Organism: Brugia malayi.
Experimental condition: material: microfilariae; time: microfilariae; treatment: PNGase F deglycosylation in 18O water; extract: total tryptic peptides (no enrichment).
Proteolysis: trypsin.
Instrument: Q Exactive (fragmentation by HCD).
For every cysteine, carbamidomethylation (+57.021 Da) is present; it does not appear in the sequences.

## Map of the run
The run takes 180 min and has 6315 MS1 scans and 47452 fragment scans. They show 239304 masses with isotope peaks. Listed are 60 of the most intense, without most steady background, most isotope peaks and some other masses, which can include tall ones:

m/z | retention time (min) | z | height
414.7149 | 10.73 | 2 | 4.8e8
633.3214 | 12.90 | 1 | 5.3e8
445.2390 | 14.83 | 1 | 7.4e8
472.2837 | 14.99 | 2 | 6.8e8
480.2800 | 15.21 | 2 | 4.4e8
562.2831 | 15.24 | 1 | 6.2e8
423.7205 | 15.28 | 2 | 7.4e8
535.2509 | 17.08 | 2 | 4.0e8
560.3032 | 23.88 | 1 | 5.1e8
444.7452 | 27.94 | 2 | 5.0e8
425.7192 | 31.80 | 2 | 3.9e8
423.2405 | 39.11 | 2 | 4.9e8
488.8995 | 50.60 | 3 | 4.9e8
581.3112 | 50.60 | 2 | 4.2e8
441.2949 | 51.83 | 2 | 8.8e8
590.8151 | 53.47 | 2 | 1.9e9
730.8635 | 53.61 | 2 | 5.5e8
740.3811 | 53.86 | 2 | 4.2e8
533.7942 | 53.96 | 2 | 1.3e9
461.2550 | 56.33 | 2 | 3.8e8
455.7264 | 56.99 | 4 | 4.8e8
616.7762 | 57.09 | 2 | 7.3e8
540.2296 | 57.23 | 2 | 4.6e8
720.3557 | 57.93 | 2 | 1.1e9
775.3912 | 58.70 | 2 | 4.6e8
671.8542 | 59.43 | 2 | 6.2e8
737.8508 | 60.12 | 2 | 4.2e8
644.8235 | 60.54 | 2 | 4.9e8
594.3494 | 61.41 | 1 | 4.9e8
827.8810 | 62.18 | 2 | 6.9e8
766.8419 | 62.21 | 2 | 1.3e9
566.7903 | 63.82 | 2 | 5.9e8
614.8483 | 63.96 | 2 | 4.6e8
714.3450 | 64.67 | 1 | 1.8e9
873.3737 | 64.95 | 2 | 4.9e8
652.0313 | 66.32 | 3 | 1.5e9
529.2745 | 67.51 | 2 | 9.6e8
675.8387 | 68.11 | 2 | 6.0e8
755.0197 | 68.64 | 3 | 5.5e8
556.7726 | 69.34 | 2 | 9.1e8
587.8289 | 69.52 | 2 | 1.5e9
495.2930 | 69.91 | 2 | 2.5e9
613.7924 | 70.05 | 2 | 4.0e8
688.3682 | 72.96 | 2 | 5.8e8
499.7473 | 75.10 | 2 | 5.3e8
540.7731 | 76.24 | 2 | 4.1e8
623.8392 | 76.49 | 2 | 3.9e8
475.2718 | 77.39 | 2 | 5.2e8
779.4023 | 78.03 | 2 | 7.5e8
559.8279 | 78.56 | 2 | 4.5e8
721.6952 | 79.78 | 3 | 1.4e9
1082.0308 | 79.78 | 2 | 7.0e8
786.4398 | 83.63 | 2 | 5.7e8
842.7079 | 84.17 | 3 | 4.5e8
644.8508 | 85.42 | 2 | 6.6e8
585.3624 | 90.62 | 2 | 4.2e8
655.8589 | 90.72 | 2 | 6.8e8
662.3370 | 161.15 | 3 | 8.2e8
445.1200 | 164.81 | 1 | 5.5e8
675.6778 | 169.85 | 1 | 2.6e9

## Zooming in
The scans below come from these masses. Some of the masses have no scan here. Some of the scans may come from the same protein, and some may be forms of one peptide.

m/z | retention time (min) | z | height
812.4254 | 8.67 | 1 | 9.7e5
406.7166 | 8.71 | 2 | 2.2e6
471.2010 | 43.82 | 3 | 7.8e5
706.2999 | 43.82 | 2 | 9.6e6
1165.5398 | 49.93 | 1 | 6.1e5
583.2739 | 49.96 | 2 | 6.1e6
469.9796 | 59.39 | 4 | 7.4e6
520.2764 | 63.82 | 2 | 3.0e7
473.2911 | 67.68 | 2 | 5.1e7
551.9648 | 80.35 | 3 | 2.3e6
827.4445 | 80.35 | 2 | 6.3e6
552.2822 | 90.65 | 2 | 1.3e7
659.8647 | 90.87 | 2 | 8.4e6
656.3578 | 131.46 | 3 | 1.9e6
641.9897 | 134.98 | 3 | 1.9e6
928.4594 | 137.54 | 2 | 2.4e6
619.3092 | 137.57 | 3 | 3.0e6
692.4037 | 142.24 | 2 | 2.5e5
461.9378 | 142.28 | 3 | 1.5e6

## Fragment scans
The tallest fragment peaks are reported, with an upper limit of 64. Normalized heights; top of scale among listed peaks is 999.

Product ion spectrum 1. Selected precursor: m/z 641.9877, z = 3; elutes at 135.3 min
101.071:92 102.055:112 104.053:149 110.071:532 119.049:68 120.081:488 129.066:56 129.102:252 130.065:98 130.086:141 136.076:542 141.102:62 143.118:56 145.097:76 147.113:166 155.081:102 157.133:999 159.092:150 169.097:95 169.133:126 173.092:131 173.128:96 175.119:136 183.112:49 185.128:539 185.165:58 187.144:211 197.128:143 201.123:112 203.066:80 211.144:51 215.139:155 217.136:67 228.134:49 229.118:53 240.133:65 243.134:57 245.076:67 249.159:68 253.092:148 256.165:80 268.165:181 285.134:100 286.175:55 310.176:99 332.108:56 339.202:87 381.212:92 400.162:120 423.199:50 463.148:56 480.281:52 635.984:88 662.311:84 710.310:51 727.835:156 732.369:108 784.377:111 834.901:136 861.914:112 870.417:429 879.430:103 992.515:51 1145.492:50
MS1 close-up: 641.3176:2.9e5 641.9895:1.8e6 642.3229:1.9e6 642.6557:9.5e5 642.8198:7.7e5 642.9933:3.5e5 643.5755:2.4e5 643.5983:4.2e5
Proposed peptides:
1. AIATLMSDEIFHDVAYK (0.99)
Assignments:
mz,ion
157.133,a2
136.076,immonium Y
185.128,b2
110.071,immonium H
120.081,immonium F
870.417,y15(2+)
129.102,y1-H2O
187.144,int. TL-CO
268.165,int. IAT-H2O
147.113,y1
727.835,y12(2+)
215.139,int. TL
104.053,immonium M
253.092,int. HD
197.128,int. TL-H2O
130.086,y1-NH3
834.901,y14(2+)
173.092,int. AT
400.162,int. FHD
102.055,immonium E
861.914,y15-NH3(2+)
784.377,y13(2+)
732.369,y6
879.430,y7
155.081,int. AT-H2O
285.134,int. FH
310.176,y2
381.212,y3
635.984,precursor-H2O(3+)
339.202,b4-H2O
662.311,y11(2+)
256.165,b3
203.066,int. SD
145.097,int. AT-CO
245.076,int. DE
243.134,int. EI
332.108,int. SDE
463.148,int. MSDE
286.175,int. IAT
480.281,y4
992.515,y8
423.199,int. HDVA

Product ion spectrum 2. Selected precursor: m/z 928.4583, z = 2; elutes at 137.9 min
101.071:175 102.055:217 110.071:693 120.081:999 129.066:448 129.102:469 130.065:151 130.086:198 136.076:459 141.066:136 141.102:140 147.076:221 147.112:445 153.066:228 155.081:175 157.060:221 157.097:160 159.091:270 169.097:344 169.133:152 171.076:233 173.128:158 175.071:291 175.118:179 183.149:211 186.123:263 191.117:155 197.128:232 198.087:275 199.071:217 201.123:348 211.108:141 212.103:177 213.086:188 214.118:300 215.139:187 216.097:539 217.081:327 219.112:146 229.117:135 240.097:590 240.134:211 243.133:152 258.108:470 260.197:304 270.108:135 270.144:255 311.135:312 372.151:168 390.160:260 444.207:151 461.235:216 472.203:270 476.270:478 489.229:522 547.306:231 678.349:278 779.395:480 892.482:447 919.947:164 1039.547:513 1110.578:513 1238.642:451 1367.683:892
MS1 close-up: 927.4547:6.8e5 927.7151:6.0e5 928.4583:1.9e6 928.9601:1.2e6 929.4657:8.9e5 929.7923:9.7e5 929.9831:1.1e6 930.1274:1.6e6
Proposed peptides:
1. SSTNVEQAFLTMASEIK (0.99)
Assignments:
mz,ion
120.081,immonium F
1367.683,y12
216.097,int. TN
489.229,b5
1039.547,y9
1110.578,y10
779.395,y7
476.270,y4
258.108,b3-H2O
129.102,y1-H2O
1238.642,y11
892.482,y8
147.112,y1
201.123,int. VE-CO
217.081,int. SE
260.197,y2
214.118,int. NV
175.071,b2
678.349,y6
198.087,int. TN-H2O
472.203,b5-NH3
186.123,int. NV-CO
390.160,b4
197.128,int. LT-H2O
547.306,y5
147.076,a2
157.060,b2-H2O
102.055,immonium E
199.071,int. SE-H2O
461.235,a5
130.086,y1-NH3
215.139,int. LT
101.071,immonium Q
372.151,b4-H2O
919.947,precursor-NH3(2+)
191.117,int. AF-CO
243.133,int. EI
444.207,int. TNVE
219.112,int. AF
211.108,int. VE-H2O
229.117,int. VE

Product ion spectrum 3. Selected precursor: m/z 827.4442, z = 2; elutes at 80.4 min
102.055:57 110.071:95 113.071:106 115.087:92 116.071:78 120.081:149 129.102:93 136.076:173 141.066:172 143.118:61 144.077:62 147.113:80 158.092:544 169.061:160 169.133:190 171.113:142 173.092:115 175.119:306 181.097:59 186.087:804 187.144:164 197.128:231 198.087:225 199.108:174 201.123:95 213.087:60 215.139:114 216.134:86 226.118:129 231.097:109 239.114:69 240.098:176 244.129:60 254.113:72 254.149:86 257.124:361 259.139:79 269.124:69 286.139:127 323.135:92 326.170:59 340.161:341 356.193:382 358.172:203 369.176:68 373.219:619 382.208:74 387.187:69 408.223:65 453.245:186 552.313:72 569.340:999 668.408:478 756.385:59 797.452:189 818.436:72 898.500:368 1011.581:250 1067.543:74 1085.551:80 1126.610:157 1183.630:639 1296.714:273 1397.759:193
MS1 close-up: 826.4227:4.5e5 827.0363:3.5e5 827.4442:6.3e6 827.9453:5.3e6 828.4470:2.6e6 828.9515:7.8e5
Proposed peptides:
1. NAATLGDLTEVPVPTR (0.99)
Assignments:
mz,ion
569.340,y5
186.087,b2
1183.630,y11
373.219,y3
158.092,a2
668.408,y6
356.193,y3-NH3
898.500,y8
257.124,b3
340.161,b4-H2O
175.119,y1
1296.714,y12
1011.581,y9
197.128,int. VP
358.172,b4
1397.759,y13
169.133,int. VP-CO
797.452,y7
453.245,b5-H2O
240.098,b3-NH3
199.108,int. PT
187.144,int. TL-CO
169.061,b2-NH3
1126.610,y10
171.113,int. LG
226.118,int. AAT-H2O
286.139,int. LGD
173.092,int. AT
215.139,int. TL
231.097,int. TE
1085.551,b11
259.139,y2-NH3
1067.543,b11-H2O
818.436,precursor-H2O(2+)
552.313,y5-NH3
239.114,b3-H2O
387.187,int. TLGD
143.118,int. LG-CO
244.129,int. AAT
213.087,int. TE-H2O
326.170,int. EVP
756.385,b8
181.097,int. PT-H2O
102.055,immonium E

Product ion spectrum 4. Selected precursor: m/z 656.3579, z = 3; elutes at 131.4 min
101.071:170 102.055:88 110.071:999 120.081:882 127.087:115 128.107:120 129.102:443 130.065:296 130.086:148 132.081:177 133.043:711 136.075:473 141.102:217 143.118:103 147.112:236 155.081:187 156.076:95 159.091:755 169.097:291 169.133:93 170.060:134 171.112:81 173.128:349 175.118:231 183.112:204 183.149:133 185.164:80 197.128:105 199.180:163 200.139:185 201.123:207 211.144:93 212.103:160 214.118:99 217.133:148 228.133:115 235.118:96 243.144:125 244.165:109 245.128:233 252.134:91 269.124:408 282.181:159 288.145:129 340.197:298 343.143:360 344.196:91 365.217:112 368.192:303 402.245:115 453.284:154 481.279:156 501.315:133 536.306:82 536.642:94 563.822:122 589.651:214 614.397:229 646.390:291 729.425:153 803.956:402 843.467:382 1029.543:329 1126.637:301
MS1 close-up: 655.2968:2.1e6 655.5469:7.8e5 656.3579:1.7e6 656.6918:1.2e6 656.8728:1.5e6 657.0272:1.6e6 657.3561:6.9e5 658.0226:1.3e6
Proposed peptides:
1. VTCPGGGVLPFVHPALFAK (0.90)
Assignments:
mz,ion
110.071,immonium H
120.081,immonium F
133.043,immonium C(cam)
129.102,y1-H2O
269.124,int. PGGG
803.956,y16(2+)
343.143,b3-H2O
173.128,a2
368.192,int. PGGGV
1126.637,y10
646.390,y6
147.112,y1
589.651,y17(3+)
201.123,b2
183.112,y3(2+)
200.139,y2-H2O
212.103,int. PGG
282.181,int. PAL
130.086,y1-NH3
563.822,y10(2+)
365.217,y3
214.118,int. GGV
536.642,y16(3+)+i
344.196,int. PFV
536.306,y16(3+)
Likely interfering peptide: LGIWNDLVNLR, 2+, precursor 656.87. Ions: b2 171.112, y1 175.118, y3 402.245, y4 501.315, y5 614.397, y6 729.425, y7 843.467, y8 1029.543

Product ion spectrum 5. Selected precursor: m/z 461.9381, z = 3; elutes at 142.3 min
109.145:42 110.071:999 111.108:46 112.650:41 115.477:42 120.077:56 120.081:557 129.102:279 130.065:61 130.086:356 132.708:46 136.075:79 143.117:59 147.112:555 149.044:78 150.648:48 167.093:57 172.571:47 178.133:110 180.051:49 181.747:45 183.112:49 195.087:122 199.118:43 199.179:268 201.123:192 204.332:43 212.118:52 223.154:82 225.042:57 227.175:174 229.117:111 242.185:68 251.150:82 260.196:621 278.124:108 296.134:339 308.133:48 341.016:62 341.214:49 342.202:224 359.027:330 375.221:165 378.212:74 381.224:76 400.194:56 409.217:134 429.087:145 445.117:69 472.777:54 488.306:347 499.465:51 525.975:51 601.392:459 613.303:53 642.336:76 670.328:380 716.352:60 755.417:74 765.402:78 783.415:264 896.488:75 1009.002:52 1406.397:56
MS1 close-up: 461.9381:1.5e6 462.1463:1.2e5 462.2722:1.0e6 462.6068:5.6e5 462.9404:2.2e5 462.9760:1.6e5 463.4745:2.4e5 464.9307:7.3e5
Proposed peptides:
1. TGHLFGGLILDIK (0.99)
Assignments:
mz,ion
110.071,immonium H
260.196,y2
120.081,immonium F
147.112,y1
601.392,y5
670.328,b7
130.086,y1-NH3
488.306,y4
296.134,b3
129.102,y1-H2O
199.179,int. LI-CO
783.415,b8
342.202,int. ILD
201.123,int. LD-CO
227.175,int. LI
375.221,y3
409.217,b4
195.087,int. GH
229.117,int. LD
278.124,b3-H2O
223.154,int. HL-CO
251.150,int. HL
765.402,b8-H2O
642.336,a7
381.224,a4
896.488,b9
755.417,a8
242.185,y2-H2O
167.093,int. GH-CO
613.303,b6
341.214,int. GGLI

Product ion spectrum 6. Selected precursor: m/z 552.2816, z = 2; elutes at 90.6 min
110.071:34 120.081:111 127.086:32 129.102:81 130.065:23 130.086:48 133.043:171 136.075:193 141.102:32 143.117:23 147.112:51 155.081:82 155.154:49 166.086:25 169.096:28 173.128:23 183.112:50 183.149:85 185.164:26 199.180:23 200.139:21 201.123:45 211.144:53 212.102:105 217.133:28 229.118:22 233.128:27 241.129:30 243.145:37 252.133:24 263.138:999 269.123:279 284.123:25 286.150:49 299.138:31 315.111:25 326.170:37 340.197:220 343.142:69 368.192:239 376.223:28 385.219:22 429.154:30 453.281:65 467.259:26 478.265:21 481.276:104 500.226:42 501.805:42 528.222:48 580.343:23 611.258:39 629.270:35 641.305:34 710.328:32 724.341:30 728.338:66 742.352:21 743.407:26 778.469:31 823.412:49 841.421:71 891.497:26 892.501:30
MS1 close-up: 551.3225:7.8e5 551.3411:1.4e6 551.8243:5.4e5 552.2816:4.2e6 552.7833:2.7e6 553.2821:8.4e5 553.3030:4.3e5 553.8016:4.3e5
Proposed peptides:
1. VTCPGGGVLPF (0.99)
Assignments:
mz,ion
263.138,y2
269.123,int. PGGG
368.192,int. PGGGV
133.043,immonium C(cam)
120.081,immonium F
212.102,int. PGG
481.276,int. PGGGVL
841.421,b9
343.142,b3-H2O
728.338,b8
183.112,b2-H2O
823.412,b9-H2O
201.123,b2
611.258,b7-H2O
629.270,b7
710.328,b8-H2O
376.223,y3
743.407,y8
315.111,int. CPG
166.086,y1
173.128,a2

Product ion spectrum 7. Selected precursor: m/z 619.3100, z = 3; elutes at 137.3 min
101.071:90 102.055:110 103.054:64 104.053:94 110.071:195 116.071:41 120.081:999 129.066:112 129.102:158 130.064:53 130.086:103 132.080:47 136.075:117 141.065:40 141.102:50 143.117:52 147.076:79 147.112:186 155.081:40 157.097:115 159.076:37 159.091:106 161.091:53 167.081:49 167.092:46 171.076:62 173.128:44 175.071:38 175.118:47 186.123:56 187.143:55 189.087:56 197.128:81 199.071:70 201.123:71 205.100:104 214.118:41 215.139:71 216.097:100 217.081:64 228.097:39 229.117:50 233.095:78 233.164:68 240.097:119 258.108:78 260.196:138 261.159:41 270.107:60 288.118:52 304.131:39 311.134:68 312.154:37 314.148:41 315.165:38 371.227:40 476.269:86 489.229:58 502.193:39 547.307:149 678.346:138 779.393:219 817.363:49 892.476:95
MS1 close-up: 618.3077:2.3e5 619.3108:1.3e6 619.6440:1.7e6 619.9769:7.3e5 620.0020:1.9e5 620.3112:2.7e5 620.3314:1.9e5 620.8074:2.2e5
Same neutral mass as scan 2, at another charge. The peaks in common include that scan's b5, y1, y2, y4, y5, y6, y7 and y8.
Proposed peptides:
1. SSTNVEQAFLTMASEIK (0.99)
Assignments:
mz,ion
120.081,immonium F
779.393,y7
147.112,y1
129.102,y1-H2O
547.307,y5
260.196,y2
678.346,y6
102.055,immonium E
205.100,int. TM-CO
130.086,y1-NH3
216.097,int. TN
892.476,y8
104.053,immonium M
101.071,immonium Q
476.269,y4
197.128,int. LT-H2O
147.076,a2
233.095,int. TM
258.108,b3-H2O
201.123,int. VE-CO
215.139,int. LT
199.071,int. SE-H2O
233.164,int. FL-CO
217.081,int. SE
171.076,int. ST-H2O
270.107,int. ASE-H2O
489.229,b5
186.123,int. NV-CO
189.087,int. ST
187.143,int. LT-CO
161.091,int. ST-CO
288.118,int. ASE
229.117,int. VE
817.363,b8
261.159,int. FL
214.118,int. NV
141.065,int. AS-H2O
371.227,y3-H2O
304.131,int. TMA
175.071,b2
315.165,int. TNV
159.076,int. AS

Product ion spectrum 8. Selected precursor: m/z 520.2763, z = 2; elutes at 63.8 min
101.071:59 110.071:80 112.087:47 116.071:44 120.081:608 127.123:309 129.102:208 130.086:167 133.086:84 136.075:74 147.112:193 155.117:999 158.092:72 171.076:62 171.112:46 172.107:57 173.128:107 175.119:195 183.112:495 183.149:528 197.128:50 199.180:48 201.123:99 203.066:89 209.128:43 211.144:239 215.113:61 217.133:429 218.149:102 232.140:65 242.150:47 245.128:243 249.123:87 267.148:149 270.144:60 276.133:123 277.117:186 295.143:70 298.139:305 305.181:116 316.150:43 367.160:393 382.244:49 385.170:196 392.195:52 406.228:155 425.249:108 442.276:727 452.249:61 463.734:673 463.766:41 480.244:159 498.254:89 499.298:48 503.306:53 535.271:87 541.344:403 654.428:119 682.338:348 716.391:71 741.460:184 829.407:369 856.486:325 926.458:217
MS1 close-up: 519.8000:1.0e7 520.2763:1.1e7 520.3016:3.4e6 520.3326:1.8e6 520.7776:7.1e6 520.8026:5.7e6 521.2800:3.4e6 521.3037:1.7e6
Proposed peptides:
1. IPFFETSAK (0.99)
Assignments:
mz,ion
463.734,y8(2+)
120.081,immonium F
183.149,a2
829.407,y7
682.338,y6
211.144,b2
926.458,y8
129.102,y1-H2O
147.112,y1
130.086,y1-NH3
406.228,y4
305.181,y3
218.149,y2
201.123,y2-NH3
535.271,y5
392.195,int. PFF

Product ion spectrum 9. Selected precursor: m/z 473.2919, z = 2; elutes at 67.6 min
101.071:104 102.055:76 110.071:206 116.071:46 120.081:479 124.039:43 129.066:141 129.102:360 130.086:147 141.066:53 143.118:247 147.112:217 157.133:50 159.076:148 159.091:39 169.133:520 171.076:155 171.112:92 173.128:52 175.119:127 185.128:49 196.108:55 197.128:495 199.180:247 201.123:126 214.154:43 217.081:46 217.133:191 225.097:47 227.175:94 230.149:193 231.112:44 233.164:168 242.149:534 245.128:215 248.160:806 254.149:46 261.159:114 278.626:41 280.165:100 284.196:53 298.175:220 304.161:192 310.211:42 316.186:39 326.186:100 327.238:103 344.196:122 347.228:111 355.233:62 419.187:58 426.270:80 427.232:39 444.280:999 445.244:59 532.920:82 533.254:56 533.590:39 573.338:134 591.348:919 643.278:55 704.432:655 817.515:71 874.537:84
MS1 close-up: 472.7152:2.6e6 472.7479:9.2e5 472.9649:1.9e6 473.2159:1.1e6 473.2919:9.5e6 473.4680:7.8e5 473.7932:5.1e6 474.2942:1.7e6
Proposed peptides:
1. AGLLFPVTK (0.99)
Assignments:
mz,ion
444.280,y4
591.348,y5
248.160,y2
704.432,y6
242.149,b3
169.133,int. PV-CO
197.128,int. PV
120.081,immonium F
129.102,y1-H2O
143.118,int. GL-CO
199.180,int. LL-CO
298.175,int. PVT
147.112,y1
245.128,int. FP
230.149,y2-H2O
217.133,int. FP-CO
233.164,int. LF-CO
130.086,y1-NH3
129.066,b2
573.338,y5-H2O
201.123,int. VT
344.196,int. FPV
261.159,int. LF
347.228,y3
101.071,a2
327.238,a4
280.165,int. PVT-H2O
227.175,int. LL
171.112,int. GL
874.537,y8
426.270,y4-H2O
817.515,y7
355.233,b4
445.244,int. FPVT
284.196,int. GLL
173.128,int. VT-CO
214.154,a3

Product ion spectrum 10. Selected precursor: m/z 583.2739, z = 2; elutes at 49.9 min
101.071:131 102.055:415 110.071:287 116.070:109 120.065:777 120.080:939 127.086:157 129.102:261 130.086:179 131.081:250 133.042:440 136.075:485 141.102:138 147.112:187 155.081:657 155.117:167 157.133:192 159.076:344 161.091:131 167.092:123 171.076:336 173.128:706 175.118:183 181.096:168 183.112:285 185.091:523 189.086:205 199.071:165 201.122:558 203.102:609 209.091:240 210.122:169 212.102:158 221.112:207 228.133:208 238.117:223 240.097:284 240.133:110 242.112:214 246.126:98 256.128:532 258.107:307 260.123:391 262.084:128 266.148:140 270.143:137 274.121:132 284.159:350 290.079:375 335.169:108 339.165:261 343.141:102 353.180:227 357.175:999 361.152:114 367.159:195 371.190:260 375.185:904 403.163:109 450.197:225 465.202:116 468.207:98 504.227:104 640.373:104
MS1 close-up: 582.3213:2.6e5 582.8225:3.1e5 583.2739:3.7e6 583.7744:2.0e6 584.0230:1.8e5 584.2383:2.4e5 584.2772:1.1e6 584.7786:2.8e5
Proposed peptides:
1. ISTSLCEPGTT (0.90)
Assignments:
mz,ion
357.175,y4-H2O
375.185,y4
120.065,y1
173.128,a2
203.102,y2-H2O
201.122,b2
256.128,int. PGT
133.042,immonium C(cam)
102.055,y1-H2O
260.123,y3-H2O
284.159,b3-H2O
183.112,b2-H2O
371.190,b4-H2O
238.117,int. PGT-H2O
221.112,y2
361.152,int. SLC
403.163,int. LCE
504.227,y5
343.141,int. SLC-H2O

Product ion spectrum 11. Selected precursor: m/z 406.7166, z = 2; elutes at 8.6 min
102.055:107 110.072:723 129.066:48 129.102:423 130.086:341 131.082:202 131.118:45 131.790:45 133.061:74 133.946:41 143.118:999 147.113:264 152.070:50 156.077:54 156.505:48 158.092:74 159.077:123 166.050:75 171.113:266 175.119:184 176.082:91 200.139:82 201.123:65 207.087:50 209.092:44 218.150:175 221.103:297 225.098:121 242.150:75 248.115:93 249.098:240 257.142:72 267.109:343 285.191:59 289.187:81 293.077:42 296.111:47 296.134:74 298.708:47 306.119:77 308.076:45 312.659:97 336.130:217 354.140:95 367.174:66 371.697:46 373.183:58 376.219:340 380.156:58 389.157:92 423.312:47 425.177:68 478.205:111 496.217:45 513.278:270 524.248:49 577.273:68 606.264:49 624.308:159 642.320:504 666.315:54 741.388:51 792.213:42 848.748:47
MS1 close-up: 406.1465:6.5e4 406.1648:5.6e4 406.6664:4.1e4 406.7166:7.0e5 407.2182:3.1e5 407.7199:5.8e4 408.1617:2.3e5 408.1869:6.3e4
Proposed peptides:
1. AVEHSAAK (0.99)
Assignments:
mz,ion
143.118,a2
110.072,immonium H
642.320,y6
129.102,y1-H2O
267.109,int. EH
130.086,y1-NH3
376.219,y4
513.278,y5
171.113,b2
147.113,y1
249.098,int. EH-H2O
336.130,int. EHS-H2O
131.082,int. SA-CO
218.150,y2
624.308,y6-H2O
159.077,int. SA
225.098,int. HS
102.055,immonium E
312.659,y6-H2O(2+)
354.140,int. EHS
200.139,y2-H2O
289.187,y3
296.134,int. HSA
257.142,y5(2+)
425.177,int. EHSA
577.273,b6-H2O
367.174,int. HSAA
201.123,y2-NH3
666.315,b7
741.388,y7
207.087,int. HS-H2O
524.248,b5

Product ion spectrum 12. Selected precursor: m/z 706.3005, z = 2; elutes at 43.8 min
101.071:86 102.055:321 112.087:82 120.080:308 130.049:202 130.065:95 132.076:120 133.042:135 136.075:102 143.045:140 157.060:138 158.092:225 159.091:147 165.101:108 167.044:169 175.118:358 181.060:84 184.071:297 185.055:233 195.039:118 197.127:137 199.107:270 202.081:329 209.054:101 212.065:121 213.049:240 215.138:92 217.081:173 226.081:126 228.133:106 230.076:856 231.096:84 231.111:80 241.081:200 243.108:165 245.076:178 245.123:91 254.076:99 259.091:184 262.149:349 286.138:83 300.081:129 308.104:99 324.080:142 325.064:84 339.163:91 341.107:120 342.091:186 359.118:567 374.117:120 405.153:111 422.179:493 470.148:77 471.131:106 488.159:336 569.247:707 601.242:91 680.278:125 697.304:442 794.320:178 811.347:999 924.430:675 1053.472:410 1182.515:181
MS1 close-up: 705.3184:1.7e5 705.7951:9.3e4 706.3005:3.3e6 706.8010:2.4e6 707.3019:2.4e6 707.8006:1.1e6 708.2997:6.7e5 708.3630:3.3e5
Proposed peptides:
1. NDEELNQFCSR (0.99)
Assignments:
mz,ion
811.347,y6
230.076,b2
569.247,y4
924.430,y7
359.118,b3
422.179,y3
697.304,y5
1053.472,y8
175.118,y1
262.149,y2
488.159,b4
202.081,a2
102.055,immonium E
120.080,immonium F
213.049,b2-NH3
158.092,y1-NH3
241.081,int. EE-H2O
342.091,b3-NH3
259.091,int. EE
1182.515,y9
794.320,y6-NH3
245.076,int. DE
217.081,int. DE-CO
243.108,int. NQ
133.042,immonium C(cam)
680.278,y5-NH3
212.065,b2-H2O
341.107,b3-H2O
374.117,int. DEE
405.153,y3-NH3
228.133,int. LN
471.131,b4-NH3
308.104,int. FC
245.123,y2-NH3
601.242,b5
101.071,immonium Q
231.096,int. EE-CO
112.087,immonium R-NH3
470.148,b4-H2O

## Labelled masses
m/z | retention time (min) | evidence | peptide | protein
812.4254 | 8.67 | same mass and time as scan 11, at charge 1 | AVEHSAAK | bma-rab-1
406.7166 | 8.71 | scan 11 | AVEHSAAK | bma-rab-1
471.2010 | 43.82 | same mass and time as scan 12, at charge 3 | NDEELNQFCSR | bma-htas-1
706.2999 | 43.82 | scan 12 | NDEELNQFCSR | bma-htas-1
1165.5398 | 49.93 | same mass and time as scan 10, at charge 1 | ISTSLCEPGTT | bma-htas-1
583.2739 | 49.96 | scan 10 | ISTSLCEPGTT | bma-htas-1
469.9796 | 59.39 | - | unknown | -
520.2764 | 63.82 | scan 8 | IPFFETSAK | a variant or close relative of bma-rab-1
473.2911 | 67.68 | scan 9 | AGLLFPVTK | bma-htas-1
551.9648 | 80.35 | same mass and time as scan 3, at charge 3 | NAATLGDLTEVPVPTR | Bma-abts-1
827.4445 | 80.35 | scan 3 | NAATLGDLTEVPVPTR | Bma-abts-1
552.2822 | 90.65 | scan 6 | VTCPGGGVLPF | bma-htas-1
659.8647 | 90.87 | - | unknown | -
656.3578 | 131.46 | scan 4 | VTCPGGGVLPFVHPALFAK | bma-htas-1
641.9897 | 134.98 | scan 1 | AIATLMSDEIFHDVAYK | Bma-abts-1
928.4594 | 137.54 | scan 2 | SSTNVEQAFLTMASEIK | bma-rab-1
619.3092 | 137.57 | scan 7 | SSTNVEQAFLTMASEIK | bma-rab-1
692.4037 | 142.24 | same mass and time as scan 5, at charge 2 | TGHLFGGLILDIK | Bma-abts-1
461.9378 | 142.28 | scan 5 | TGHLFGGLILDIK | Bma-abts-1

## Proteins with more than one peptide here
- Scans 1, 3 and 5: 3 peptides of Anion exchange protein (Bma-abts-1, A0A4E9FGV2). These scans cover residues 354-369, 390-406 and 483-495 of its 1190 residues.
- Scans 2, 7, 8 and 11: 3 peptides of BMA-RAB-1 (bma-rab-1, A0A0H5S8N4) or of its close relatives.
- Scans 4, 6, 9, 10 and 12: 5 peptides of Histone H2A (bma-htas-1, A0A0K0IWD6). These scans cover residues 98-106, 166-195 and 208-218 of its 218 residues.